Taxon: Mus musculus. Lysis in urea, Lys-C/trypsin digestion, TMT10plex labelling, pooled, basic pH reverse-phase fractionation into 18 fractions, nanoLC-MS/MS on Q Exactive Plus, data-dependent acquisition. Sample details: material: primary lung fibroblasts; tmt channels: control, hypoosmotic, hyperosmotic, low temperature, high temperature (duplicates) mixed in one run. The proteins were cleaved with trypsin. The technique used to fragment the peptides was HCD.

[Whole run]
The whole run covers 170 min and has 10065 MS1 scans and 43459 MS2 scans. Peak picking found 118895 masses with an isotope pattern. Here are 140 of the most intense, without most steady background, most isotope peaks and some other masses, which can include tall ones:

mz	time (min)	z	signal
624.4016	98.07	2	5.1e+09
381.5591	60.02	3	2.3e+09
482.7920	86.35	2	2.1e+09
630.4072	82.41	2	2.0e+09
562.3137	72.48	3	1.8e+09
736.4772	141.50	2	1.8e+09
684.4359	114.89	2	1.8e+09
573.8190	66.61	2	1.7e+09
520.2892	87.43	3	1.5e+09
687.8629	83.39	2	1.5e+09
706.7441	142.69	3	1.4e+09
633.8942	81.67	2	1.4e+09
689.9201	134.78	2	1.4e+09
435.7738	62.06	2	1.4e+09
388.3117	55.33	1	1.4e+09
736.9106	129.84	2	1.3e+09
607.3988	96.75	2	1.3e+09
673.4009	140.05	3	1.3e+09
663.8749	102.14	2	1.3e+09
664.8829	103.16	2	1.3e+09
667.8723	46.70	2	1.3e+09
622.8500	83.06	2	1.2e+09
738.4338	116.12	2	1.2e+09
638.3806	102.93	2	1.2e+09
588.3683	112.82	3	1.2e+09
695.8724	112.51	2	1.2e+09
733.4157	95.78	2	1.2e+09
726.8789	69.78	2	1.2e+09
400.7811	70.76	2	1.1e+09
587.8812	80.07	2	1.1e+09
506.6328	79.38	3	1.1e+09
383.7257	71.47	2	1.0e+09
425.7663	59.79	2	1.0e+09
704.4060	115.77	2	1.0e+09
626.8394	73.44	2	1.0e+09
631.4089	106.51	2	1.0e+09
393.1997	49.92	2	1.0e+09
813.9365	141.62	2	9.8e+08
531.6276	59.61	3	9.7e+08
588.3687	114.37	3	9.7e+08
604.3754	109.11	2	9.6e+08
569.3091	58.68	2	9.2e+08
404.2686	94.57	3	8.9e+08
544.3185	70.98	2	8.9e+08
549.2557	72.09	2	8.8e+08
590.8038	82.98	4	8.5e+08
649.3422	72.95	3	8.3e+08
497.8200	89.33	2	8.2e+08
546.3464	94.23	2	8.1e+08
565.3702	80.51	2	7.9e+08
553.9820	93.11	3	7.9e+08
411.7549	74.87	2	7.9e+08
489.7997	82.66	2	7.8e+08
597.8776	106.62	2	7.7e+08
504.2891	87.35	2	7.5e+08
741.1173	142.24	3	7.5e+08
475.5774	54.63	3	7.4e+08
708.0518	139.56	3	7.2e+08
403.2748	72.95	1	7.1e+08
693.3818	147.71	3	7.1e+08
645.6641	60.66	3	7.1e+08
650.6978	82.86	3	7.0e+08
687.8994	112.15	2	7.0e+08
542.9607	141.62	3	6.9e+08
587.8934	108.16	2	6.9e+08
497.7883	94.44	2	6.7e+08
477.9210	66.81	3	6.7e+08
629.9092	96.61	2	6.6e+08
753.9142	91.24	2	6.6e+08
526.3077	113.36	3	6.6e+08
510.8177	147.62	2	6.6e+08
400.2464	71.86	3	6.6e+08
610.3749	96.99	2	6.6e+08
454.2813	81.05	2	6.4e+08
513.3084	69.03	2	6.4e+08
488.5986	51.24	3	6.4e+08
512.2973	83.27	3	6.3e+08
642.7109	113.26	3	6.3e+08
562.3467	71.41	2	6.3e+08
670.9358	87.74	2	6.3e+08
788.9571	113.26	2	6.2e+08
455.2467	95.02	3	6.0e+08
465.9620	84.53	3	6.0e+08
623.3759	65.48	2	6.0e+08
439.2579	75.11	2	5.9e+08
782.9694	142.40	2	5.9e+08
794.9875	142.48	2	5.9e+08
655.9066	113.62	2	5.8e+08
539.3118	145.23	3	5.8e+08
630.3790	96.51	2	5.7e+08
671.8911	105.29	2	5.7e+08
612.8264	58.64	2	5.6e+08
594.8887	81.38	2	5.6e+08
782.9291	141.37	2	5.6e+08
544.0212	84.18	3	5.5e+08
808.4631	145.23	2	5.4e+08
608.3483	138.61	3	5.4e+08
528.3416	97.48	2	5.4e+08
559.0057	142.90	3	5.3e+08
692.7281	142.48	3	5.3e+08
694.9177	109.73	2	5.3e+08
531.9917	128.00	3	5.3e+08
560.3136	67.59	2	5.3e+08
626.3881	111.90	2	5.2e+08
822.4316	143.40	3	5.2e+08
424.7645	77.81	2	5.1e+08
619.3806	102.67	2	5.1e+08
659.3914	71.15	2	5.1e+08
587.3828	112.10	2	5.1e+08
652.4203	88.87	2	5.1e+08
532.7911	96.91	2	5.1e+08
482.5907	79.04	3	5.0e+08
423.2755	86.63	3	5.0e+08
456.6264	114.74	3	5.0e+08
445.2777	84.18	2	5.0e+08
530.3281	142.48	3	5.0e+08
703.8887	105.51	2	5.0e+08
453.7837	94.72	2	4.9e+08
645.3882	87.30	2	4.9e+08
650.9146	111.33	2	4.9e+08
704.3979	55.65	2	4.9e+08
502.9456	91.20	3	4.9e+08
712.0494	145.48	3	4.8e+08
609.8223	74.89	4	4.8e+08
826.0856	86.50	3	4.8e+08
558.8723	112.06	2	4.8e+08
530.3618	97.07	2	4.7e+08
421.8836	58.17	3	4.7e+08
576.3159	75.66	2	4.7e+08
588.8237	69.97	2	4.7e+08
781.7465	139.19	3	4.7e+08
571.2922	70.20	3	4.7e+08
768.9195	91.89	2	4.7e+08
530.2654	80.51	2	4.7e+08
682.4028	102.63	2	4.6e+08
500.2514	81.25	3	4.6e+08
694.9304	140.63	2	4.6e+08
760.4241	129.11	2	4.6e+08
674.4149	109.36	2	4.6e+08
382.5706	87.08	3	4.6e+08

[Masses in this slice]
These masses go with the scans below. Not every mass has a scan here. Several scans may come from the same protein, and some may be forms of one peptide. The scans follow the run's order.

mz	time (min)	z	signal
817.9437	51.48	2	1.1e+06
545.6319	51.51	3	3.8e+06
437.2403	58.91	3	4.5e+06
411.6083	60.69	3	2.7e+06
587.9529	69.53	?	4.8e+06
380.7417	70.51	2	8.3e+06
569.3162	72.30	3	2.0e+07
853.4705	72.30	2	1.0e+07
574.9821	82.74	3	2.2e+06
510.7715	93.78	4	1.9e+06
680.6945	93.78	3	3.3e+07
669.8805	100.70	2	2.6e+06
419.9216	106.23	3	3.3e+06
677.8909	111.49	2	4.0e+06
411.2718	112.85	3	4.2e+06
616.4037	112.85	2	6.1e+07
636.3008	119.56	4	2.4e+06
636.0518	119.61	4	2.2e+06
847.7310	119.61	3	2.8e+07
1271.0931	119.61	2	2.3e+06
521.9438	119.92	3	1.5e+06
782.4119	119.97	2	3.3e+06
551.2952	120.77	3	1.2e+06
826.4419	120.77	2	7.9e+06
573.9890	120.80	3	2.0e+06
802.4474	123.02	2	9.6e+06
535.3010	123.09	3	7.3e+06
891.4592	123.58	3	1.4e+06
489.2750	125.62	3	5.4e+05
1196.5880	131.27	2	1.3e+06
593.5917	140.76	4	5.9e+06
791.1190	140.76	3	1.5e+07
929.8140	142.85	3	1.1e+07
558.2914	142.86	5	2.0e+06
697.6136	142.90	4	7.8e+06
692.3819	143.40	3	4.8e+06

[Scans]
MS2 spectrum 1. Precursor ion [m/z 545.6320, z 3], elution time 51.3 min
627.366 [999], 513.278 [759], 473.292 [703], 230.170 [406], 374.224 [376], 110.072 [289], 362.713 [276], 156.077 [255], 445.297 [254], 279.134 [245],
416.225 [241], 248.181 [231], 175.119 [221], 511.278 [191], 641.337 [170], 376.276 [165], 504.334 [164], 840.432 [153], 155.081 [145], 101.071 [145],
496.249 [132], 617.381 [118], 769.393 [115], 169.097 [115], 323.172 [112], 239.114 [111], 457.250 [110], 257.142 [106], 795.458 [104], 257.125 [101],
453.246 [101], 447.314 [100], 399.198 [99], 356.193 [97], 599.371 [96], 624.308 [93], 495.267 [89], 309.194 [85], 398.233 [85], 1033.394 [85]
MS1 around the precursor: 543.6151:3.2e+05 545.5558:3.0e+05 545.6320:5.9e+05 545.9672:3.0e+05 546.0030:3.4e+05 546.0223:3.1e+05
Proposed peptides:
  (+229.16)-GSVPGPAAQQPPGSR: confident, 99%
Source protein: Two pore calcium channel protein 1 (Tpcn1, Q9EQJ0)
Marked peaks: 101.071 [Q immonium]; 155.081 [internal PG]; 169.097 [internal PA]; 175.119 [y1]; 230.170 [whole tag]; 257.125 [internal QQ]; 257.142 [y5^2+]; 323.172 [internal QPP]; 374.224 [b2]; 399.198 [y4-NH3]; 416.225 [y4]; 445.297 [a3]; 473.292 [b3]; 495.267 [y5-H2O]; 496.249 [y5-NH3]; 513.278 [y5]; 599.371 [a5]; 624.308 [y6-NH3]; 627.366 [b5]; 641.337 [y6]; 769.393 [y7]; 795.458 [b7]; 840.432 [y8]

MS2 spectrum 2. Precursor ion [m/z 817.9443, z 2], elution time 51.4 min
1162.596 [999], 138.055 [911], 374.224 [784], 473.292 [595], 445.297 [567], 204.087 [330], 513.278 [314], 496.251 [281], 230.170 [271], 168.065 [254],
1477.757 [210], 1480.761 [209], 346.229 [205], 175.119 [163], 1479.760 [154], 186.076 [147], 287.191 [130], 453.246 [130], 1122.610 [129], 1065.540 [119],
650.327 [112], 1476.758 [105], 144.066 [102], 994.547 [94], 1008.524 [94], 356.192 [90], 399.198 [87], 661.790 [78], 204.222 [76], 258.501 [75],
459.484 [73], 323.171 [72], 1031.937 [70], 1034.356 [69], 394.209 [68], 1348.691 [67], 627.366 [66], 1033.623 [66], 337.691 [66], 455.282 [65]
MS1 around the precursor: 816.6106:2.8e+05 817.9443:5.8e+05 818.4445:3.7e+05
The same neutral mass as scan 1, at another charge and at about the same time. The peaks in common include that scan's b2, b3, b5, y1 and y5.
Proposed peptides:
  (+229.16)-GSVPGPAAQQPPGSR: confident, 99%
Source protein: Two pore calcium channel protein 1 (Tpcn1, Q9EQJ0)
Marked peaks: 175.119 [y1]; 230.170 [whole tag]; 287.191 [b1]; 323.171 [internal QPP]; 346.229 [a2]; 374.224 [b2]; 394.209 [internal PGPAA]; 399.198 [y4-NH3]; 445.297 [a3]; 455.282 [b3-H2O]; 473.292 [b3]; 496.251 [y5-NH3]; 513.278 [y5]; 627.366 [b5]; 994.547 [b9]; 1008.524 [y10]; 1065.540 [y11]; 1122.610 [b10]; 1162.596 [y12]; 1348.691 [y14]

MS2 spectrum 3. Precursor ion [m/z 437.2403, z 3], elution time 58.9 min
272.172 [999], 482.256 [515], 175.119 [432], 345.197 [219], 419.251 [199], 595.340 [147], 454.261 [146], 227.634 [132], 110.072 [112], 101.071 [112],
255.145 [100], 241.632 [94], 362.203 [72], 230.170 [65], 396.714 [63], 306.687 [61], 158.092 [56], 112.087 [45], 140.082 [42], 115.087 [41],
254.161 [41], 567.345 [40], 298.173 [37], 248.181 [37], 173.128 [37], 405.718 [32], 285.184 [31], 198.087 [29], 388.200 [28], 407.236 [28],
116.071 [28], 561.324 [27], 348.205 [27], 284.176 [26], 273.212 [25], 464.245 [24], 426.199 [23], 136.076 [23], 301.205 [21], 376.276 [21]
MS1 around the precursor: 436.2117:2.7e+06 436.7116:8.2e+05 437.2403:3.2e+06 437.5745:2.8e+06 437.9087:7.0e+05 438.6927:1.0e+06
Proposed peptides:
  (+229.16)-DHLQSLDPR: confident, 99%
Source protein: G patch domain-containing protein 8 (Gpatch8, A2A6A1)
Marked peaks: 101.071 [Q immonium]; 110.072 [H immonium]; 112.087 [R-NH3 immonium]; 158.092 [y1-NH3]; 175.119 [y1]; 230.170 [whole tag]; 241.632 [b2^2+]; 254.161 [y2-H2O]; 255.145 [y2-NH3]; 272.172 [y2]; 298.173 [b3^2+]; 345.197 [b1]; 362.203 [b4^2+]; 396.714 [b5-H2O^2+]; 405.718 [b5^2+]; 454.261 [a2]; 464.245 [b2-H2O]; 482.256 [b2]; 567.345 [a3]; 595.340 [b3]

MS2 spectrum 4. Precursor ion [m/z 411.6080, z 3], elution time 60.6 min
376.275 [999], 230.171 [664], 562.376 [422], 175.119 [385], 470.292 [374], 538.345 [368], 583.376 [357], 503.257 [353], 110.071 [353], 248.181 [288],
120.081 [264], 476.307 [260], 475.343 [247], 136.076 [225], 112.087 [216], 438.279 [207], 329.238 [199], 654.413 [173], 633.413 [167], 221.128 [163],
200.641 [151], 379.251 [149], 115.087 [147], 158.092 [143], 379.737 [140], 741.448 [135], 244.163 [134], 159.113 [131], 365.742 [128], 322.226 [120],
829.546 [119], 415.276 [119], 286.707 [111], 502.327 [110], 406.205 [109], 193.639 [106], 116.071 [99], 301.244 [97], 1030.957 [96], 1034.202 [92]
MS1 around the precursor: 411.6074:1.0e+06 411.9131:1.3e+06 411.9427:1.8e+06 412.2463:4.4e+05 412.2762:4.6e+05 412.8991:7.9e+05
Proposed peptides:
  (+229.16)-RTLASVK(+229.16): confident, 99%
Source protein: Coatomer subunit alpha (Copa, Q8CIE6)
Marked peaks: 112.087 [R-NH3 immonium]; 193.639 [b1^2+]; 230.171 [whole tag]; 244.163 [b2^2+]; 376.275 [y1]; 379.737 [b5^2+]; 470.292 [b2-NH3]; 475.343 [y2]; 562.376 [y3]; 583.376 [b3-NH3]; 633.413 [y4]; 654.413 [b4-NH3]; 741.448 [b5-NH3]

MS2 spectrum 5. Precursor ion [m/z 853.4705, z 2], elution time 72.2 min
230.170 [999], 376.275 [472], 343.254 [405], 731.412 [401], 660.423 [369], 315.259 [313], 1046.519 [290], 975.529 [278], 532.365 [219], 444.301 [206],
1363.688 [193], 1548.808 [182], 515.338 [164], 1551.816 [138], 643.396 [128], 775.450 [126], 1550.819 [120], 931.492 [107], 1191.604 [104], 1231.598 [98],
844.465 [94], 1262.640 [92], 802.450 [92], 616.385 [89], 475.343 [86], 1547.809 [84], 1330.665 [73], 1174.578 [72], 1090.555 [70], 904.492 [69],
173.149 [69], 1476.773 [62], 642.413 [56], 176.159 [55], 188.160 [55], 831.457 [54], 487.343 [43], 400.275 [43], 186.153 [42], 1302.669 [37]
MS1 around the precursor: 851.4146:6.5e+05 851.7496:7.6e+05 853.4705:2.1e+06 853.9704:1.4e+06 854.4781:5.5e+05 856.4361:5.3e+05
Proposed peptides:
  (+229.16)-ITATDAEDQGVK(+229.16): confident, 99%
Source protein: Ran-binding protein 3 (Ranbp3, Q9CT10)
Marked peaks: 230.170 [whole tag]; 315.259 [a1]; 343.254 [b1]; 376.275 [y1]; 444.301 [b2]; 475.343 [y2]; 487.343 [a3]; 515.338 [b3]; 532.365 [y3]; 616.385 [b4]; 642.413 [y4-H2O]; 643.396 [y4-NH3]; 660.423 [y4]; 731.412 [b5]; 775.450 [y5]; 802.450 [b6]; 844.465 [p-H2O^2+]; 904.492 [y6]; 931.492 [b7]; 975.529 [y7]; 1046.519 [b8]; 1090.555 [y8]; 1174.578 [b9]; 1191.604 [y9]; 1231.598 [b10]; 1262.640 [y10]; 1302.669 [a11]; 1330.665 [b11]; 1363.688 [y11]

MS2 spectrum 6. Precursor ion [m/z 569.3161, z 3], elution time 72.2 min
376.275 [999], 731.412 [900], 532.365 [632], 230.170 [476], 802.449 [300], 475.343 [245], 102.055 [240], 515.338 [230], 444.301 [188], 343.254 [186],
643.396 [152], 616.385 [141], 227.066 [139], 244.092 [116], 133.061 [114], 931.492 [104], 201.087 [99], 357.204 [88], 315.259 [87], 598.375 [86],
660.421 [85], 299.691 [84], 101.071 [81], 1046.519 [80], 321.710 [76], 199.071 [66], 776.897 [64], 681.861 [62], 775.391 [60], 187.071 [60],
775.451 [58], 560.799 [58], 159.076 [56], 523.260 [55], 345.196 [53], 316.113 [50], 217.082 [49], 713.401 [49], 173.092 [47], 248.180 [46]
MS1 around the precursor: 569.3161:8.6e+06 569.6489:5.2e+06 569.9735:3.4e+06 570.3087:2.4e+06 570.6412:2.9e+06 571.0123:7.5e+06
The same neutral mass as scan 5, in a different charge state and at about the same time. Shared peaks include scan 5's b6, b7, b8, y1, y2, y3, y4 and y5.
Proposed peptides:
  (+229.16)-ITATDAEDQGVK(+229.16): confident, 99%
Source protein: Ran-binding protein 3 (Ranbp3, Q9CT10)
Marked peaks: 101.071 [Q immonium]; 102.055 [E immonium]; 159.076 [internal DA-CO]; 173.092 [internal TA]; 187.071 [internal DA]; 199.071 [internal TD-H2O]; 201.087 [internal AE]; 217.082 [internal TD]; 230.170 [whole tag]; 244.092 [internal DQ]; 315.259 [a1]; 316.113 [internal DAE]; 343.254 [b1]; 376.275 [y1]; 444.301 [b2]; 475.343 [y2]; 515.338 [b3]; 532.365 [y3]; 598.375 [b4-H2O]; 616.385 [b4]; 643.396 [y4-NH3]; 660.421 [y4]; 713.401 [b5-H2O]; 731.412 [b5]; 775.451 [y5]; 802.449 [b6]; 931.492 [b7]; 1046.519 [b8]

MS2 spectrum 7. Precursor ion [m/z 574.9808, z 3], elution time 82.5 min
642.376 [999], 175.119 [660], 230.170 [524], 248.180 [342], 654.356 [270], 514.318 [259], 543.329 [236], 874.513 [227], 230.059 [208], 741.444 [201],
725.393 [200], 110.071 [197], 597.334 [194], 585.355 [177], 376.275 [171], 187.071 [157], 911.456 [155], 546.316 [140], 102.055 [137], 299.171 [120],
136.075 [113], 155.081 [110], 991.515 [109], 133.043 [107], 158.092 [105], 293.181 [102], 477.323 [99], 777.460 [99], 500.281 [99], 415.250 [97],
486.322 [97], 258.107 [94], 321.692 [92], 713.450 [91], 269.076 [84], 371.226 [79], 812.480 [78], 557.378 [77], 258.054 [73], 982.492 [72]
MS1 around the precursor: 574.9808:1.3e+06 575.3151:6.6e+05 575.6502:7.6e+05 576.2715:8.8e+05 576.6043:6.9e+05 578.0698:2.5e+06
Proposed peptides:
  (+229.16)-AGGVAGVAGEAGPPLDR: confident, 99%
Source protein: DENN domain-containing protein 2B (Dennd2b, Q924W7)
Marked peaks: 102.055 [E immonium]; 155.081 [internal GP]; 158.092 [y1-NH3]; 175.119 [y1]; 187.071 [internal GE]; 230.170 [whole tag]; 258.107 [internal AGE]; 299.171 [y5^2+]; 415.250 [b3]; 486.322 [a4]; 500.281 [y4]; 514.318 [b4]; 585.355 [b5]; 597.334 [y5]; 642.376 [b6]; 654.356 [y6]; 713.450 [a7]; 725.393 [y7]; 741.444 [b7]; 812.480 [b8]; 911.456 [y9]; 982.492 [y10]

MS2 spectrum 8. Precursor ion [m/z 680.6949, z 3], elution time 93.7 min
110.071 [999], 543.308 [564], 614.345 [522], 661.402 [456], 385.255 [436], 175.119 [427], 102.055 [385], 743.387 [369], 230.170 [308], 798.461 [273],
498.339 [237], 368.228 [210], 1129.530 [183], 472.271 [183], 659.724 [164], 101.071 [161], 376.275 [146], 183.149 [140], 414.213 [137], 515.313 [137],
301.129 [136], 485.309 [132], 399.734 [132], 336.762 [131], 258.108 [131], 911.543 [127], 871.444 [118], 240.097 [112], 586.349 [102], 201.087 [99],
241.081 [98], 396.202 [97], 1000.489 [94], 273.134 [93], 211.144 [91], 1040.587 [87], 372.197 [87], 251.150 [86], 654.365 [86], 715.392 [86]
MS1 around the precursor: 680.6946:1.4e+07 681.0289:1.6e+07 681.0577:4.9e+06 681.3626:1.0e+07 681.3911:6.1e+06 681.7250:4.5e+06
Proposed peptides:
  (+229.16)-AGGGAAEQEELHYIPIR: confident, 99%
Source protein: Serine/threonine-protein kinase Nek9 (Nek9, Q8K1R7)
Marked peaks: 101.071 [Q immonium]; 102.055 [E immonium]; 110.071 [H immonium]; 175.119 [y1]; 183.149 [internal IP-CO]; 201.087 [internal AE]; 211.144 [internal IP]; 230.170 [whole tag]; 240.097 [internal EQ-H2O]; 251.150 [internal LH]; 258.108 [internal EQ]; 273.134 [internal HY-CO]; 301.129 [internal HY]; 368.228 [y3-NH3]; 385.255 [y3]; 399.734 [y6^2+]; 414.213 [internal LHY]; 472.271 [b4]; 498.339 [y4]; 515.313 [a5]; 543.308 [b5]; 586.349 [a6]; 614.345 [b6]; 661.402 [y5]; 715.392 [a7]; 743.387 [b7]; 798.461 [y6]; 871.444 [b8]; 911.543 [y7]; 1000.489 [b9]; 1040.587 [y8]; 1129.530 [b10]

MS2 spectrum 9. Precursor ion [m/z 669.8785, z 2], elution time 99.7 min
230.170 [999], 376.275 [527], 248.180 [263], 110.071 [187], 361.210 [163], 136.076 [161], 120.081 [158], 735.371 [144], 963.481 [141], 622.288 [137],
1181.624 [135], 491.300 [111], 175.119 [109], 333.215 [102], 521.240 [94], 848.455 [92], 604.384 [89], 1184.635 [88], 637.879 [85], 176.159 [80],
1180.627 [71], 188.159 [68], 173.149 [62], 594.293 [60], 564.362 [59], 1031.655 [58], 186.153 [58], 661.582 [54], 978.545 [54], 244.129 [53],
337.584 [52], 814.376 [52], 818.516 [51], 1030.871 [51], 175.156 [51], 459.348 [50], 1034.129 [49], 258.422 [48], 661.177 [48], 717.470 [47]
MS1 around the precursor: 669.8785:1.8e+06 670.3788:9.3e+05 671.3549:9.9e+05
Proposed peptides:
  (+229.16)-MC(+57.02)TLIDK(+229.16): confident, 99%
Source protein: Coatomer subunit alpha (Copa, Q8CIE6)
Marked peaks: 230.170 [whole tag]; 333.215 [a1]; 361.210 [b1]; 376.275 [y1]; 491.300 [y2]; 521.240 [b2]; 594.293 [a3]; 604.384 [y3]; 622.288 [b3]; 717.470 [y4]; 735.371 [b4]; 818.516 [y5]; 848.455 [b5]; 963.481 [b6]; 978.545 [y6]

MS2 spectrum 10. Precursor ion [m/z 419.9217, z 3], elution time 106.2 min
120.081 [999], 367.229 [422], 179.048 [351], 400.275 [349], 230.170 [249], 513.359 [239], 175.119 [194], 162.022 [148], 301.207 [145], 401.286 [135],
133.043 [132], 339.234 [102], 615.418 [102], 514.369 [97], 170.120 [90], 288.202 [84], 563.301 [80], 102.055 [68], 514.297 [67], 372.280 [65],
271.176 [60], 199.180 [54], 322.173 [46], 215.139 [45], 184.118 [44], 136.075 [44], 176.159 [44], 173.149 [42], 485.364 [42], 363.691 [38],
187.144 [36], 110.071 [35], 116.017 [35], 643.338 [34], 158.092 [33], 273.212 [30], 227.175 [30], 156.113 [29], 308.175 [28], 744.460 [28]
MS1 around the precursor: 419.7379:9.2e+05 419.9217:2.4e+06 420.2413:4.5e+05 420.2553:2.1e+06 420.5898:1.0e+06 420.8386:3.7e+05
Proposed peptides:
  (+229.16)-HFETLLLR: confident, 99%
Source protein: E3 ubiquitin-protein ligase RNF213 (Rnf213, E9Q555)
Marked peaks: 102.055 [E immonium]; 110.071 [H immonium]; 120.081 [F immonium]; 158.092 [y1-NH3]; 175.119 [y1]; 184.118 [b1^2+]; 187.144 [internal TL-CO]; 199.180 [internal LL-CO]; 215.139 [internal TL]; 227.175 [internal LL]; 230.170 [whole tag]; 271.176 [y2-NH3]; 288.202 [y2]; 322.173 [b3^2+]; 339.234 [a1]; 363.691 [b4-H2O^2+]; 367.229 [b1]; 401.286 [y3]; 514.297 [b2]; 514.369 [y4]; 615.418 [y5]; 643.338 [b3]; 744.460 [y6]

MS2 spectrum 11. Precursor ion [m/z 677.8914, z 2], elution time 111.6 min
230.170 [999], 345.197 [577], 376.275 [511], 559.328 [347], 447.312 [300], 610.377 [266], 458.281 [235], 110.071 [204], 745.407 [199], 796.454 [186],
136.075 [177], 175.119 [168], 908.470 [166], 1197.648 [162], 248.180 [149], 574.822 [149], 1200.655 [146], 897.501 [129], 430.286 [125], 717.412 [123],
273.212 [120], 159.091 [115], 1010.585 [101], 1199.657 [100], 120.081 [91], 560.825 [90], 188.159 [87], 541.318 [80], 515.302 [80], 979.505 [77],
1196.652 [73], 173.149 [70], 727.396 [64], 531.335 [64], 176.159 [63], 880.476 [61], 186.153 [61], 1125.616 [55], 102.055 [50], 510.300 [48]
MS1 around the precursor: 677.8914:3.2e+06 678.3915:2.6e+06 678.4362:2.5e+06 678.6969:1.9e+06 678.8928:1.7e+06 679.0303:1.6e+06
Proposed peptides:
  (+229.16)-DLTWYAK(+229.16): confident, 99%
Source protein: Multiple myeloma tumor-associated protein 2 homolog (Mmtag2, Q99LX5)
Marked peaks: 136.075 [Y immonium]; 159.091 [W immonium]; 230.170 [whole tag]; 345.197 [b1]; 376.275 [y1]; 430.286 [a2]; 447.312 [y2]; 458.281 [b2]; 531.335 [a3]; 541.318 [b3-H2O]; 559.328 [b3]; 610.377 [y3]; 717.412 [a4]; 727.396 [b4-H2O]; 745.407 [b4]; 796.454 [y4]; 880.476 [y5-NH3]; 897.501 [y5]; 908.470 [b5]; 979.505 [b6]; 1010.585 [y6]

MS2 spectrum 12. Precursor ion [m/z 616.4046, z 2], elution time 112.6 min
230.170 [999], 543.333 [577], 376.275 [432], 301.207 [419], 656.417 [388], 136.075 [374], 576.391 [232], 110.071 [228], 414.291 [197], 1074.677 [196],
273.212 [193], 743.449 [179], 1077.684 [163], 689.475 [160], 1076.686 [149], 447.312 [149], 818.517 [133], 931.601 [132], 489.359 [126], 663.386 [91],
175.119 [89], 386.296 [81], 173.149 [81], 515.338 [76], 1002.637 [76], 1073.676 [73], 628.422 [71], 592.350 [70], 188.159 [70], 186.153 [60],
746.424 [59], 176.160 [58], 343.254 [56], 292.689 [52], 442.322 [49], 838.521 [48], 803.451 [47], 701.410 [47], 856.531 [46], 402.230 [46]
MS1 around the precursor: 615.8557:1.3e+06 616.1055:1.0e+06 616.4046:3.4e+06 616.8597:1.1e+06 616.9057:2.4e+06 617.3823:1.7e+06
Proposed peptides:
  (+229.16)-AIELSLK(+229.16): confident, 99%
Source protein: Signal transducing adapter molecule 1 (Stam, P70297)
Marked peaks: 230.170 [whole tag]; 273.212 [a1]; 301.207 [b1]; 376.275 [y1]; 386.296 [a2]; 414.291 [b2]; 489.359 [y2]; 515.338 [a3]; 543.333 [b3]; 576.391 [y3]; 628.422 [a4]; 656.417 [b4]; 689.475 [y4]; 743.449 [b5]; 818.517 [y5]; 838.521 [b6-H2O]; 856.531 [b6]; 931.601 [y6]

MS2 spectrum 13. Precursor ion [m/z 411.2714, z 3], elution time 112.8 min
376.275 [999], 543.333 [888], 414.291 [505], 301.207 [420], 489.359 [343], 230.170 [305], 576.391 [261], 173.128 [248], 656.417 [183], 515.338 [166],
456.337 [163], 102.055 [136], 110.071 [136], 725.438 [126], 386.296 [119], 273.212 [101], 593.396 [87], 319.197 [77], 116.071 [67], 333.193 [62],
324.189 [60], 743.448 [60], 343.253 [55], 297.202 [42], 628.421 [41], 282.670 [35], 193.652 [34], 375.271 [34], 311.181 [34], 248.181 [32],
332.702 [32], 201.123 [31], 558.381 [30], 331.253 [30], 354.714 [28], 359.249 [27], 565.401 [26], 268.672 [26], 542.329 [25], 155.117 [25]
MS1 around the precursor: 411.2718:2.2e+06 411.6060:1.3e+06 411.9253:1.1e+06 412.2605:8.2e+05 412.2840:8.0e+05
Same neutral mass as scan 12, at another charge and at about the same time. Recurring here: that scan's b1, b2, b3, b4, b5, y1, y2 and y3.
Proposed peptides:
  (+229.16)-AIELSLK(+229.16): confident, 98%
Source protein: Signal transducing adapter molecule 1 (Stam, P70297)
Marked peaks: 102.055 [E immonium]; 173.128 [internal LS-CO]; 201.123 [internal LS]; 230.170 [whole tag]; 273.212 [a1]; 301.207 [b1]; 359.249 [y1-NH3]; 376.275 [y1]; 386.296 [a2]; 414.291 [b2]; 489.359 [y2]; 515.338 [a3]; 543.333 [b3]; 558.381 [y3-H2O]; 576.391 [y3]; 628.421 [a4]; 656.417 [b4]; 725.438 [b5-H2O]; 743.448 [b5]

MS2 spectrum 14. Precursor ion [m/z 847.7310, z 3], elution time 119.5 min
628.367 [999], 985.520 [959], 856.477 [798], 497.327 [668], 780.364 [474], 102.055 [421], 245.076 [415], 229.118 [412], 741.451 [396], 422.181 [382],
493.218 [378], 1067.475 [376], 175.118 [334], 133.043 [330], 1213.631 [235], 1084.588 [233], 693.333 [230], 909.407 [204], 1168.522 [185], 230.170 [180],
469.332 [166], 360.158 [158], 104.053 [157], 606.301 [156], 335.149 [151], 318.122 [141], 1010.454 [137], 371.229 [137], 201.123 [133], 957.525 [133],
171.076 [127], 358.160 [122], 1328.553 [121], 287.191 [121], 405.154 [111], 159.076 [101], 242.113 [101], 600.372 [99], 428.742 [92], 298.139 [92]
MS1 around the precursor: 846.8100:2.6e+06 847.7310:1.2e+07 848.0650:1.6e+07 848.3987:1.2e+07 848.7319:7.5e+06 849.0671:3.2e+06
Proposed peptides:
  (+229.16)-GPIMLDEVEC(+57.02)TGTESSLASC(+57.02)R: confident, 99%
Source protein: Galectin-3-binding protein (Lgals3bp, Q07797)
Marked peaks: 102.055 [E immonium]; 104.053 [M immonium]; 133.043 [C(cam) immonium]; 159.076 [internal TG]; 175.118 [y1]; 201.123 [internal SL]; 229.118 [internal LD]; 230.170 [whole tag]; 245.076 [internal DE]; 287.191 [b1]; 318.122 [y2-NH3]; 335.149 [y2]; 358.160 [internal LDE]; 360.158 [internal MLD]; 405.154 [y3-NH3]; 422.181 [y3]; 469.332 [a3]; 493.218 [y4]; 497.327 [b3]; 600.372 [a4]; 606.301 [y5]; 628.367 [b4]; 693.333 [y6]; 741.451 [b5]; 780.364 [y7]; 856.477 [b6]; 909.407 [y8]; 957.525 [a7]; 985.520 [b7]; 1010.454 [y9]; 1067.475 [y10]; 1084.588 [b8]; 1168.522 [y11]; 1213.631 [b9]; 1328.553 [y12]

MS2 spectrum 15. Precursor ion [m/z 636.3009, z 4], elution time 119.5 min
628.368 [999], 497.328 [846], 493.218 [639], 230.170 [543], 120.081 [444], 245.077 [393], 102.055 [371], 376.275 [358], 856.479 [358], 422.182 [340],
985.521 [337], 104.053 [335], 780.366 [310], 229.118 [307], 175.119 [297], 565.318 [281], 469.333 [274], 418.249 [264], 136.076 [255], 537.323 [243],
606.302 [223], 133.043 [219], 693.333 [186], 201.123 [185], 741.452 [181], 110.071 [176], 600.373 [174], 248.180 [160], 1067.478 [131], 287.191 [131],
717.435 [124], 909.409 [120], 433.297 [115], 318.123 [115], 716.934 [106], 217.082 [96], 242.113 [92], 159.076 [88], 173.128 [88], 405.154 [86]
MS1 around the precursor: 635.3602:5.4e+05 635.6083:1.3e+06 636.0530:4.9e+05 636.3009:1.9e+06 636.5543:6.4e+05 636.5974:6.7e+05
Proposed peptides:
  (+229.16)-GPIMLDEVEC(+57.02)TGTESSLASC(+57.02)R isolated at M+1: confident, 99%
Source protein: Galectin-3-binding protein (Lgals3bp, Q07797)
Marked peaks: 102.055 [E immonium]; 104.053 [M immonium]; 133.043 [C(cam) immonium]; 159.076 [internal TG]; 173.128 [internal SL-CO]; 175.119 [y1]; 201.123 [internal SL]; 217.082 [internal ES]; 229.118 [internal LD]; 230.170 [whole tag]; 245.077 [internal DE]; 287.191 [b1]; 318.123 [y2-NH3]; 405.154 [y3-NH3]; 422.182 [y3]; 469.333 [a3]; 493.218 [y4]; 497.328 [b3]; 600.373 [a4]; 606.302 [y5]; 628.368 [b4]; 693.333 [y6]; 741.452 [b5]; 780.366 [y7]; 856.479 [b6]; 909.409 [y8]; 985.521 [b7]; 1067.478 [y10]

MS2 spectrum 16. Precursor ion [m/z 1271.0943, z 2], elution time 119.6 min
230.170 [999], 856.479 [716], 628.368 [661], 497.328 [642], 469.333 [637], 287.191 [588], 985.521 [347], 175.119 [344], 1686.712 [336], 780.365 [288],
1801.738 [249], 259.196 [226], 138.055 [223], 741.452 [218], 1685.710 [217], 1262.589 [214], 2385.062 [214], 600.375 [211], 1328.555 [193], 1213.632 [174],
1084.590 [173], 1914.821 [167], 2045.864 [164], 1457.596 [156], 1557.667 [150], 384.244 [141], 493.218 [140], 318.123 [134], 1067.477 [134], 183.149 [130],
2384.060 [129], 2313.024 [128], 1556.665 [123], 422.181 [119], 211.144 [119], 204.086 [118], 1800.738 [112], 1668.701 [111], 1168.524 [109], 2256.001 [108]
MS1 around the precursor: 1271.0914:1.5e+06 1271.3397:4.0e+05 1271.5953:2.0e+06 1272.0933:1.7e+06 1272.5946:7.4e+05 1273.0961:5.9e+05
Same neutral mass as scan 14, at another charge and at about the same time. Recurring here: scan 14's b9, y1, y3, y4, y7, y10, y11 and y12.
Proposed peptides:
  (+229.16)-GPIMLDEVEC(+57.02)TGTESSLASC(+57.02)R: confident, 99%
Source protein: Galectin-3-binding protein (Lgals3bp, Q07797)
Marked peaks: 175.119 [y1]; 183.149 [internal PI-CO]; 211.144 [internal PI]; 230.170 [whole tag]; 259.196 [a1]; 287.191 [b1]; 318.123 [y2-NH3]; 384.244 [b2]; 422.181 [y3]; 469.333 [a3]; 493.218 [y4]; 497.328 [b3]; 600.375 [a4]; 628.368 [b4]; 741.452 [b5]; 780.365 [y7]; 856.479 [b6]; 985.521 [b7]; 1067.477 [y10]; 1084.590 [b8]; 1168.524 [y11]; 1213.632 [b9]; 1262.589 [p-NH3^2+]; 1328.555 [y12]; 1457.596 [y13]; 1556.665 [y14]; 1557.667 [y14 M+1]; 1685.710 [y15]; 1686.712 [y15 M+1]; 1800.738 [y16]

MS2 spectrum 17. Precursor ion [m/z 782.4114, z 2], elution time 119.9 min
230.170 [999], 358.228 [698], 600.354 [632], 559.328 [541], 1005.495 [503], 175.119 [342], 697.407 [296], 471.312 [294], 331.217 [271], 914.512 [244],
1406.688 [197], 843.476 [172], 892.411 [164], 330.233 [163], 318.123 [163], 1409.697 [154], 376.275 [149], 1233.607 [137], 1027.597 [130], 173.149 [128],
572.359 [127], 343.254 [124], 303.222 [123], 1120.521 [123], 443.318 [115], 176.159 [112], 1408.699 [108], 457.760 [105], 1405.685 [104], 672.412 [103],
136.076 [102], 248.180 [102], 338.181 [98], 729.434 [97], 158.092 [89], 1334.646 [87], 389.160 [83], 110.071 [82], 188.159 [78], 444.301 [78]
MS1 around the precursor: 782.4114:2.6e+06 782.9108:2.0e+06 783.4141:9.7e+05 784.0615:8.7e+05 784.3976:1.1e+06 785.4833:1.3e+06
Proposed peptides:
  (+229.16)-TLDIGNALMAC(+57.02)R: confident, 99%
Source protein: E3 ubiquitin-protein ligase RNF213 (Rnf213, E9Q555)
Marked peaks: 158.092 [y1-NH3]; 175.119 [y1]; 230.170 [whole tag]; 303.222 [a1]; 318.123 [y2-NH3]; 331.217 [b1]; 389.160 [y3-NH3]; 444.301 [b2]; 559.328 [b3]; 672.412 [b4]; 729.434 [b5]; 843.476 [b6]; 892.411 [y8]; 914.512 [b7]; 1005.495 [y9]; 1027.597 [b8]; 1120.521 [y10]; 1233.607 [y11]

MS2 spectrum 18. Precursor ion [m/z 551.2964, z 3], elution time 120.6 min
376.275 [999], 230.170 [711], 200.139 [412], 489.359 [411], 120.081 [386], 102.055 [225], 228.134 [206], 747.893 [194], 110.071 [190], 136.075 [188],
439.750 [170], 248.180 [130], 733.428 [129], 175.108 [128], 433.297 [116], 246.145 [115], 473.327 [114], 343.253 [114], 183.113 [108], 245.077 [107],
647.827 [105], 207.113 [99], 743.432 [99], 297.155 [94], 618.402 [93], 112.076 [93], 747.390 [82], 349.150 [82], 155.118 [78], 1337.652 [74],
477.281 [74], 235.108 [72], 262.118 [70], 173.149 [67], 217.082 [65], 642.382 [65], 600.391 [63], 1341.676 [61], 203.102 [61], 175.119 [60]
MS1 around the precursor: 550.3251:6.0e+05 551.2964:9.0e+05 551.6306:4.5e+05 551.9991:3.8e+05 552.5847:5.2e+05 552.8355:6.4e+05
Proposed peptides:
  NLSFNITEDELK(+229.16): fairly confident, 90%
Source protein: Nucleolin (Ncl, P09405)
Marked peaks: 102.055 [E immonium]; 120.081 [F immonium]; 200.139 [a2]; 207.113 [internal SF-CO]; 217.082 [internal ED-CO]; 228.134 [b2]; 230.170 [whole tag]; 235.108 [internal SF]; 245.077 [internal ED]; 262.118 [internal FN]; 297.155 [b3-H2O]; 349.150 [internal SFN]; 376.275 [y1]; 489.359 [y2]; 600.391 [y3-H2O]; 618.402 [y3]; 733.428 [y4]

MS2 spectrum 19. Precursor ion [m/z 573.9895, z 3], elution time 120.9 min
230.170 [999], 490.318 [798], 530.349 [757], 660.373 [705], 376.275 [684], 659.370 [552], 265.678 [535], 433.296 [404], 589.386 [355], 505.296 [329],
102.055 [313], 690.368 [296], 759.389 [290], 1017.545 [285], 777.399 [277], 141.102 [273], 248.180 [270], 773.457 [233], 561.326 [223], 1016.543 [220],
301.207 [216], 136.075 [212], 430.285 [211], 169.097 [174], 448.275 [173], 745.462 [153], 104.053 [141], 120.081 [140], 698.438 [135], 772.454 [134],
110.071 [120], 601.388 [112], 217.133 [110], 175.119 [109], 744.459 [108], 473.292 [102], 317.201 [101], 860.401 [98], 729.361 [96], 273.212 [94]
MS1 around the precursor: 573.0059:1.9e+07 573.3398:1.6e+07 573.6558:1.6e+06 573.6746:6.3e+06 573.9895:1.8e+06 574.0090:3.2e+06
Proposed peptides:
  (+229.16)-SLMESPFPAPGK(+229.16) isolated at M+1: confident, 99%
Source protein: DENN domain-containing protein 2B (Dennd2b, Q924W7)
Marked peaks: 102.055 [E immonium]; 104.053 [M immonium]; 120.081 [F immonium]; 230.170 [whole tag]; 265.678 [y3^2+]; 317.201 [b1]; 376.275 [y1]; 430.285 [b2]; 433.296 [y2]; 530.349 [y3]; 561.326 [b3]; 601.388 [y4]; 690.368 [b4]; 698.438 [y5]; 759.389 [b5-H2O]; 777.399 [b5]

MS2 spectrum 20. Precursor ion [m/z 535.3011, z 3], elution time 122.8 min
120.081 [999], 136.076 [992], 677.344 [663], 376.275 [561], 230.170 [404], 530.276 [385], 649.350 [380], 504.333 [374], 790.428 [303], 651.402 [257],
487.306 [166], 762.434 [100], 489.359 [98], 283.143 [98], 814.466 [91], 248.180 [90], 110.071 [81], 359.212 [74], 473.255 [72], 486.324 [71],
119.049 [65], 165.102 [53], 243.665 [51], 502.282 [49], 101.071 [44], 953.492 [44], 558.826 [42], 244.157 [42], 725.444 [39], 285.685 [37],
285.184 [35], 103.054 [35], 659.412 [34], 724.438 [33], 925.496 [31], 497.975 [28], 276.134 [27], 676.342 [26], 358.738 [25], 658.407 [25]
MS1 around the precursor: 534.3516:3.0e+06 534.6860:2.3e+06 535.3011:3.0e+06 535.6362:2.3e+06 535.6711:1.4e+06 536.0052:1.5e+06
Proposed peptides:
  (+229.16)-ENGFIYFQK(+229.16): confident, 99%
Source protein: BRO1 domain-containing protein BROX (Brox, Q8K2Q7)
Marked peaks: 101.071 [Q immonium]; 120.081 [F immonium]; 136.076 [Y immonium]; 230.170 [whole tag]; 244.157 [y2-NH3^2+]; 276.134 [internal FQ]; 359.212 [b1]; 376.275 [y1]; 473.255 [b2]; 486.324 [y2-H2O]; 487.306 [y2-NH3]; 502.282 [a3]; 504.333 [y2]; 530.276 [b3]; 649.350 [a4]; 651.402 [y3]; 677.344 [b4]; 762.434 [a5]; 790.428 [b5]; 814.466 [y4]; 925.496 [a6]; 953.492 [b6]

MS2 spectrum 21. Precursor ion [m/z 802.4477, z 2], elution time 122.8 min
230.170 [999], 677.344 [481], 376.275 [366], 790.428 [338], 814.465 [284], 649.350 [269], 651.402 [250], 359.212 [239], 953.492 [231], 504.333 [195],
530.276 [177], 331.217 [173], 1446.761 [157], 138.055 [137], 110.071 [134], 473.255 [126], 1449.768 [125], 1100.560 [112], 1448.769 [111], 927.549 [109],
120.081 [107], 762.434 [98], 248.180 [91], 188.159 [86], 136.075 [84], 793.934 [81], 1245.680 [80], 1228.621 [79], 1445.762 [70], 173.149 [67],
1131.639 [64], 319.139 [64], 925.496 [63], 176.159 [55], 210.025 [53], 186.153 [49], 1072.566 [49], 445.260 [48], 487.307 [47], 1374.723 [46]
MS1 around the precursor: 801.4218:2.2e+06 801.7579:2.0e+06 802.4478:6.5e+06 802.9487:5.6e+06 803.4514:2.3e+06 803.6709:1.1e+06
Same neutral mass as scan 20, at another charge and at about the same time. The peaks in common include scan 20's b3, b4, b5, b6, y1, y2, y3 and y4.
Proposed peptides:
  (+229.16)-ENGFIYFQK(+229.16): confident, 99%
Source protein: BRO1 domain-containing protein BROX (Brox, Q8K2Q7)
Marked peaks: 120.081 [F immonium]; 136.075 [Y immonium]; 230.170 [whole tag]; 319.139 [internal NGF]; 331.217 [a1]; 359.212 [b1]; 376.275 [y1]; 445.260 [a2]; 473.255 [b2]; 487.307 [y2-NH3]; 504.333 [y2]; 530.276 [b3]; 649.350 [a4]; 651.402 [y3]; 677.344 [b4]; 762.434 [a5]; 790.428 [b5]; 793.934 [p-NH3^2+]; 814.465 [y4]; 925.496 [a6]; 927.549 [y5]; 953.492 [b6]; 1072.566 [a7]; 1100.560 [b7]; 1131.639 [y7]; 1228.621 [b8]; 1245.680 [y8]

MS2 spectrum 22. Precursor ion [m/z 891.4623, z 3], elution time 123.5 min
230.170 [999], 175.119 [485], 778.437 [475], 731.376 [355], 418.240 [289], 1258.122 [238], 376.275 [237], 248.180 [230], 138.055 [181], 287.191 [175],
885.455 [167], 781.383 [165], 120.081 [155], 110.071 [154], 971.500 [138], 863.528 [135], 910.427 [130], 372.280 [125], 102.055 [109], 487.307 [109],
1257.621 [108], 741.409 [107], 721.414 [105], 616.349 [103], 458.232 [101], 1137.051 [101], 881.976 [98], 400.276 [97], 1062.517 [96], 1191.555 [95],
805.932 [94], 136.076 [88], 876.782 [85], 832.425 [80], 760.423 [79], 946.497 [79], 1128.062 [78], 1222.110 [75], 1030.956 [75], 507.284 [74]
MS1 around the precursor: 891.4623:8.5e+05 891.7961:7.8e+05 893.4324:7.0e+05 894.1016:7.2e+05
Proposed peptides:
  (+229.16)-GLSEDTTEETLK(+229.16)ESFEGSVR: confident, 99%
Source protein: Nucleolin (Ncl, P09405)
Marked peaks: 102.055 [E immonium]; 120.081 [F immonium]; 175.119 [y1]; 230.170 [whole tag]; 287.191 [b1]; 372.280 [a2]; 400.276 [b2]; 418.240 [y4]; 487.307 [b3]; 616.349 [b4]; 731.376 [b5]; 741.409 [y11^2+]; 781.383 [y7]; 805.932 [y12^2+]; 832.425 [b6]; 881.976 [b12^2+]; 885.455 [p-H2O^3+]; 910.427 [y8]; 946.497 [b13^2+]; 971.500 [y15^2+]; 1062.517 [b8]; 1128.062 [b16^2+]; 1137.051 [y18^2+]; 1191.555 [b9]

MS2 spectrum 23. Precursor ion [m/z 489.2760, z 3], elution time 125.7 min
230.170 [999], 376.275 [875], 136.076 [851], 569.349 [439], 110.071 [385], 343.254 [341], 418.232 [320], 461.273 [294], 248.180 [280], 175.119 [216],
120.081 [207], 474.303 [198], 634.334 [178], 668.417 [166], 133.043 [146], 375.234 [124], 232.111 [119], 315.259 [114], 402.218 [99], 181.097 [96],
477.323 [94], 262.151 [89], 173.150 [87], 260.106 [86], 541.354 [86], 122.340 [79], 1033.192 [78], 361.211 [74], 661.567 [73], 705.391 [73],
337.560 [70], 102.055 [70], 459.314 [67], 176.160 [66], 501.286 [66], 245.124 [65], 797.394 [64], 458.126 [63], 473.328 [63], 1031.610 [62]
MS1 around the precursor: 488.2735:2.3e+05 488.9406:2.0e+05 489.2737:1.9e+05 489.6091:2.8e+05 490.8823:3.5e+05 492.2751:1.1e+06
Proposed peptides:
  (+229.16)-LPEVYC(+57.02)VISR isolated at M+1: confident, 98%
Source protein: DENN domain-containing protein 2B (Dennd2b, Q924W7)
Marked peaks: 102.055 [E immonium]; 133.043 [C(cam) immonium]; 136.076 [Y immonium]; 175.119 [y1]; 230.170 [whole tag]; 245.124 [y2-NH3]; 262.151 [y2]; 315.259 [a1]; 343.254 [b1]; 375.234 [y3]; 474.303 [y4]; 541.354 [a3]; 569.349 [b3]; 634.334 [y5]; 668.417 [b4]; 797.394 [y6]

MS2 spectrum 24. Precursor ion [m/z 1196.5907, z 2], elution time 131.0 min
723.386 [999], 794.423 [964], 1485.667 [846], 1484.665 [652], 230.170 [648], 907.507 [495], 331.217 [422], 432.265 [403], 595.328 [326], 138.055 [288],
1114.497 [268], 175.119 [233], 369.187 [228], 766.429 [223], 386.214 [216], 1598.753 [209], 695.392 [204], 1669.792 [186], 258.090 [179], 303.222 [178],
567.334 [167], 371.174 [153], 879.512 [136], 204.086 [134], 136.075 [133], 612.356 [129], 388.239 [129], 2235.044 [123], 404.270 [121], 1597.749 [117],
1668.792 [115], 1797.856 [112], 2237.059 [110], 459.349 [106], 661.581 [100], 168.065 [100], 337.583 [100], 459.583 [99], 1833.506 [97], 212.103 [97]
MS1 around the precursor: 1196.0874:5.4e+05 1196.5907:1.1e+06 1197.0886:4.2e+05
Proposed peptides:
  (+229.16)-TTYQALPC(+57.02)LPSMYSYPNR isolated at M+1: confident, 99%
Source protein: Coatomer subunit alpha (Copa, Q8CIE6)
Marked peaks: 136.075 [Y immonium]; 175.119 [y1]; 212.103 [internal PN]; 230.170 [whole tag]; 258.090 [internal PC(+57.02)]; 303.222 [a1]; 331.217 [b1]; 369.187 [y3-NH3]; 371.174 [internal LPC(+57.02)]; 386.214 [y3]; 404.270 [a2]; 432.265 [b2]; 567.334 [a3]; 595.328 [b3]; 695.392 [a4]; 723.386 [b4]; 766.429 [a5]; 794.423 [b5]; 879.512 [a6]; 907.507 [b6]; 1114.497 [y9]; 1484.665 [y12]; 1485.667 [y12 M+1]; 1597.749 [y13]; 1598.753 [y13 M+1]; 1668.792 [y14]; 1669.792 [y14 M+1]

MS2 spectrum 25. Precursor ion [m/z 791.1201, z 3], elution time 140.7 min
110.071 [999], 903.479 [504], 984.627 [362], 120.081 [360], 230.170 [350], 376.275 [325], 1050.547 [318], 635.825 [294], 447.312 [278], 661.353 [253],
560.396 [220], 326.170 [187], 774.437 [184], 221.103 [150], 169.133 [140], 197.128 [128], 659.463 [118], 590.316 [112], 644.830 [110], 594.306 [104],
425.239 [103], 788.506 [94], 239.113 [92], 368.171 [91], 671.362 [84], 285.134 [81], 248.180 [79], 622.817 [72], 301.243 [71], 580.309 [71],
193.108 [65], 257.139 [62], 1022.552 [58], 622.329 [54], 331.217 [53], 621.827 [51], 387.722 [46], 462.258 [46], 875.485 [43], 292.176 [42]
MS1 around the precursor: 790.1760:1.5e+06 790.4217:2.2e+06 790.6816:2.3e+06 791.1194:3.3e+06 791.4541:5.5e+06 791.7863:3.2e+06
Proposed peptides:
  (+229.16)-TMQALEFHTVPVEVLAK(+229.16): confident, 99%
Source protein: Galectin-3-binding protein (Lgals3bp, Q07797)
Marked peaks: 110.071 [H immonium]; 120.081 [F immonium]; 169.133 [internal VP-CO]; 197.128 [internal VP]; 221.103 [internal HT-H2O]; 230.170 [whole tag]; 239.113 [internal HT]; 257.139 [internal FH-CO]; 285.134 [internal FH]; 326.170 [internal PVE]; 331.217 [b1]; 376.275 [y1]; 425.239 [internal VPVE]; 447.312 [y2]; 462.258 [b2]; 560.396 [y3]; 590.316 [b3]; 594.306 [b8^2+]; 635.825 [b9-H2O^2+]; 644.830 [b9^2+]; 659.463 [y4]; 661.353 [b4]; 774.437 [b5]; 788.506 [y5]; 875.485 [a6]; 903.479 [b6]; 984.627 [y7]; 1022.552 [a7]; 1050.547 [b7]

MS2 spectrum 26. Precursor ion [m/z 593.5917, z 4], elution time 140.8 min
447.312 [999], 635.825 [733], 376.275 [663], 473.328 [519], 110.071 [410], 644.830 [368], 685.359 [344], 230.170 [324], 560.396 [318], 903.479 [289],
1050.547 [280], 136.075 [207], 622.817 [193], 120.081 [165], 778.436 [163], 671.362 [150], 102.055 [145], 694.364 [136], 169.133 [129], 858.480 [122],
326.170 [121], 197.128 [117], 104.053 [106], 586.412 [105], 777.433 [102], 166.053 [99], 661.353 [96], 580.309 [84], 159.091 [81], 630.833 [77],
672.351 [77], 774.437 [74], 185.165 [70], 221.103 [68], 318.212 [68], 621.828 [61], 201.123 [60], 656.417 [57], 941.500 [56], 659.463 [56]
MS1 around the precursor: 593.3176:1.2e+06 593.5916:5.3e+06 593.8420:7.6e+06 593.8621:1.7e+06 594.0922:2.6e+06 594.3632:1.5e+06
The same neutral mass as scan 25, at another charge and at about the same time. The peaks in common include scan 25's b5, b6, b7, b9^2+, y1, y2, y3 and y4.
Proposed peptides:
  (+229.16)-TMQALEFHTVPVEVLAK(+229.16): confident, 99%
Source protein: Galectin-3-binding protein (Lgals3bp, Q07797)
Marked peaks: 102.055 [E immonium]; 104.053 [M immonium]; 110.071 [H immonium]; 120.081 [F immonium]; 169.133 [internal VP-CO]; 197.128 [internal VP]; 201.123 [internal TV]; 230.170 [whole tag]; 326.170 [internal PVE]; 376.275 [y1]; 447.312 [y2]; 560.396 [y3]; 635.825 [b9-H2O^2+]; 644.830 [b9^2+]; 659.463 [y4]; 661.353 [b4]; 685.359 [b10-H2O^2+]; 694.364 [b10^2+]; 774.437 [b5]; 903.479 [b6]; 1050.547 [b7]

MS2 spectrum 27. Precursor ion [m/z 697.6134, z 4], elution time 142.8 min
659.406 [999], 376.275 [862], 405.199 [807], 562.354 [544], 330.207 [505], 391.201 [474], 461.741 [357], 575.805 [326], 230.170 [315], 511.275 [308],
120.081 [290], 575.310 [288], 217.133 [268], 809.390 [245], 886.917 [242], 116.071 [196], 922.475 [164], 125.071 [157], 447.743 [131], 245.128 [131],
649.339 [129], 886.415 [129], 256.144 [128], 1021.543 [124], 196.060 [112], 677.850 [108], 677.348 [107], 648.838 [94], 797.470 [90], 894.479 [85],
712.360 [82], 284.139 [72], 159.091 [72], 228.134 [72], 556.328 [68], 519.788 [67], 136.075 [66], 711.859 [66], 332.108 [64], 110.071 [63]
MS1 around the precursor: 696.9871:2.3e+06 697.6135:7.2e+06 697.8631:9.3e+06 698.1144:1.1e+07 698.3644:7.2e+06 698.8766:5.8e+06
Proposed peptides:
  (+229.16)-ANC(+57.02)PHIVQFGSTDDPFLPWK(+229.16): confident, 99%
Source protein: Serine hydrolase RBBP9 (Rbbp9, O88851)
Marked peaks: 110.071 [H immonium]; 120.081 [F immonium]; 159.091 [W immonium]; 217.133 [internal PF-CO]; 228.134 [internal VQ]; 230.170 [whole tag]; 245.128 [internal PF]; 256.144 [internal PW-CO]; 284.139 [internal PW]; 330.207 [y3^2+]; 332.108 [internal TDD]; 376.275 [y1]; 405.199 [b5^2+]; 461.741 [b6^2+]; 511.275 [b7^2+]; 562.354 [y2]; 648.838 [b9^2+]; 649.339 [b9^2+ M+1]; 659.406 [y3]; 677.348 [b10^2+]; 677.850 [b10^2+ M+1]; 711.859 [b11-H2O^2+]; 712.360 [b11-H2O^2+ M+1]; 809.390 [b5]; 886.415 [b14^2+]; 886.917 [b14^2+ M+1]; 894.479 [a6]; 922.475 [b6]; 1021.543 [b7]

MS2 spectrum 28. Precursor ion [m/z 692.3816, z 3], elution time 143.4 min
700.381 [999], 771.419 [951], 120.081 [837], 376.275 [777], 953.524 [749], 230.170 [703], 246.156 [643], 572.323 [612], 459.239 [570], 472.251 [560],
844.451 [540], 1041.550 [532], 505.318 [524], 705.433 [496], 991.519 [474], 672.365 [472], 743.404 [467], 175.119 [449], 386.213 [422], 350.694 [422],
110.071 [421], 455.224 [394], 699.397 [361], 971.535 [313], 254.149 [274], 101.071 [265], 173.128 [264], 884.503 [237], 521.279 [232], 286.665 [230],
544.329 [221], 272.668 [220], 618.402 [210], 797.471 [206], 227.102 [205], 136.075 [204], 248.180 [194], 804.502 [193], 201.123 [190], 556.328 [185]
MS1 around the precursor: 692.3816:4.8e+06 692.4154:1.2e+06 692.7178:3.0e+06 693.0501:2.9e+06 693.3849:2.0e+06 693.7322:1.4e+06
Proposed peptides:
  (+229.16)-DNIQALSIFTASLPEAR: confident, 99%
Source protein: E3 ubiquitin-protein ligase RNF213 (Rnf213, E9Q555)
Marked peaks: 101.071 [Q immonium]; 120.081 [F immonium]; 173.128 [internal LS-CO]; 175.119 [y1]; 201.123 [internal LS]; 227.102 [internal PE]; 230.170 [whole tag]; 246.156 [y2]; 455.224 [y4-NH3]; 459.239 [b2]; 472.251 [y4]; 544.329 [a3]; 572.323 [b3]; 672.365 [y6]; 700.381 [b4]; 743.404 [y7]; 771.419 [b5]; 844.451 [y8]; 884.503 [b6]; 953.524 [b7-H2O]; 971.535 [b7]; 991.519 [y9]

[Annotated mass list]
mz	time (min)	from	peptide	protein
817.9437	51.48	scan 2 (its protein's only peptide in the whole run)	(+229.16)-GSVPGPAAQQPPGSR	Tpcn1 (rests on one peptide)
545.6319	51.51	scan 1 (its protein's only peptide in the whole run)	(+229.16)-GSVPGPAAQQPPGSR	Tpcn1 (rests on one peptide)
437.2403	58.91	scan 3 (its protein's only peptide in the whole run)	(+229.16)-DHLQSLDPR	Gpatch8 (rests on one peptide)
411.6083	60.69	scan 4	(+229.16)-RTLASVK(+229.16)	Copa
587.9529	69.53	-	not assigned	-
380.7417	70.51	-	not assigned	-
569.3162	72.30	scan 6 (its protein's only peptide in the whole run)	(+229.16)-ITATDAEDQGVK(+229.16)	Ranbp3 (rests on one peptide)
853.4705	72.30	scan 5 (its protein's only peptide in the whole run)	(+229.16)-ITATDAEDQGVK(+229.16)	Ranbp3 (rests on one peptide)
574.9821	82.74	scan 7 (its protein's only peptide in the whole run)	(+229.16)-AGGVAGVAGEAGPPLDR	Dennd2b (rests on one peptide)
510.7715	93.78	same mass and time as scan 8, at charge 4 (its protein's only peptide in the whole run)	(+229.16)-AGGGAAEQEELHYIPIR	Nek9 (rests on one peptide)
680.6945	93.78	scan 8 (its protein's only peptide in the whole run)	(+229.16)-AGGGAAEQEELHYIPIR	Nek9 (rests on one peptide)
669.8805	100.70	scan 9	(+229.16)-MC(+57.02)TLIDK(+229.16)	Copa
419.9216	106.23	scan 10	(+229.16)-HFETLLLR	Rnf213
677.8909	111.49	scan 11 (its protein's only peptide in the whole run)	(+229.16)-DLTWYAK(+229.16)	Mmtag2 (rests on one peptide)
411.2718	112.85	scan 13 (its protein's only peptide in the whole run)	(+229.16)-AIELSLK(+229.16)	Stam (rests on one peptide)
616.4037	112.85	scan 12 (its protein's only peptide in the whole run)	(+229.16)-AIELSLK(+229.16)	Stam (rests on one peptide)
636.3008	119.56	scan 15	(+229.16)-GPIMLDEVEC(+57.02)TGTESSLASC(+57.02)R isolated at M+1	Lgals3bp
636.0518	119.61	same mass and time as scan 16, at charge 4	(+229.16)-GPIMLDEVEC(+57.02)TGTESSLASC(+57.02)R	Lgals3bp
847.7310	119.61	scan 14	(+229.16)-GPIMLDEVEC(+57.02)TGTESSLASC(+57.02)R	Lgals3bp
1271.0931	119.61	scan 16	(+229.16)-GPIMLDEVEC(+57.02)TGTESSLASC(+57.02)R	Lgals3bp
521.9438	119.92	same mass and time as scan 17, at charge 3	(+229.16)-TLDIGNALMAC(+57.02)R	Rnf213
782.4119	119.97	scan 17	(+229.16)-TLDIGNALMAC(+57.02)R	Rnf213
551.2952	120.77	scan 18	NLSFNITEDELK(+229.16)	Ncl
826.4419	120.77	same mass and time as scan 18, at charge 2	NLSFNITEDELK(+229.16)	Ncl
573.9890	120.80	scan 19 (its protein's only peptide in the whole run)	(+229.16)-SLMESPFPAPGK(+229.16) isolated at M+1	Dennd2b (rests on one peptide)
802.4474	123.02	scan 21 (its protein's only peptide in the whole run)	(+229.16)-ENGFIYFQK(+229.16)	Brox (rests on one peptide)
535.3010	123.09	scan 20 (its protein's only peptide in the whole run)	(+229.16)-ENGFIYFQK(+229.16)	Brox (rests on one peptide)
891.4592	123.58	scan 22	(+229.16)-GLSEDTTEETLK(+229.16)ESFEGSVR	Ncl
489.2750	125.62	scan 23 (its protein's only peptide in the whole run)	(+229.16)-LPEVYC(+57.02)VISR isolated at M+1	Dennd2b (rests on one peptide)
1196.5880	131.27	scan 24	(+229.16)-TTYQALPC(+57.02)LPSMYSYPNR isolated at M+1	Copa
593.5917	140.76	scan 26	(+229.16)-TMQALEFHTVPVEVLAK(+229.16)	Lgals3bp
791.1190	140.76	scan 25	(+229.16)-TMQALEFHTVPVEVLAK(+229.16)	Lgals3bp
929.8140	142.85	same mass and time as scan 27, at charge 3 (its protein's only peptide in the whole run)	(+229.16)-ANC(+57.02)PHIVQFGSTDDPFLPWK(+229.16)	Rbbp9 (rests on one peptide)
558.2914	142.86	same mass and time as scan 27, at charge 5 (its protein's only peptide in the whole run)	(+229.16)-ANC(+57.02)PHIVQFGSTDDPFLPWK(+229.16)	Rbbp9 (rests on one peptide)
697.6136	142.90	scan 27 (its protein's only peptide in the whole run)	(+229.16)-ANC(+57.02)PHIVQFGSTDDPFLPWK(+229.16)	Rbbp9 (rests on one peptide)
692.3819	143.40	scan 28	(+229.16)-DNIQALSIFTASLPEAR	Rnf213

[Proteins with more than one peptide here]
- Scans 4, 9 and 24: 3 peptides of Coatomer subunit alpha (Copa, Q8CIE6). These scans cover residues 40-46, 481-487 and 968-985 of its 1224 residues.
- Scans 7, 19 and 23: 3 peptides of DENN domain-containing protein 2B (Dennd2b, Q924W7). These scans cover residues 335-351, 789-798 and 829-840 of its 1134 residues.
- Scans 10, 17 and 28: 3 peptides of E3 ubiquitin-protein ligase RNF213 (Rnf213, E9Q555). These scans cover residues 2952-2968, 4296-4307 and 4623-4630 of its 5148 residues.
- Scans 14, 15, 16, 25 and 26: 2 peptides of Galectin-3-binding protein (Lgals3bp, Q07797). These scans cover residues 84-104 and 377-393 of its 577 residues.
- Scans 18 and 22: 2 peptides of Nucleolin (Ncl, P09405). These scans cover residues 401-412 and 575-594 of its 707 residues.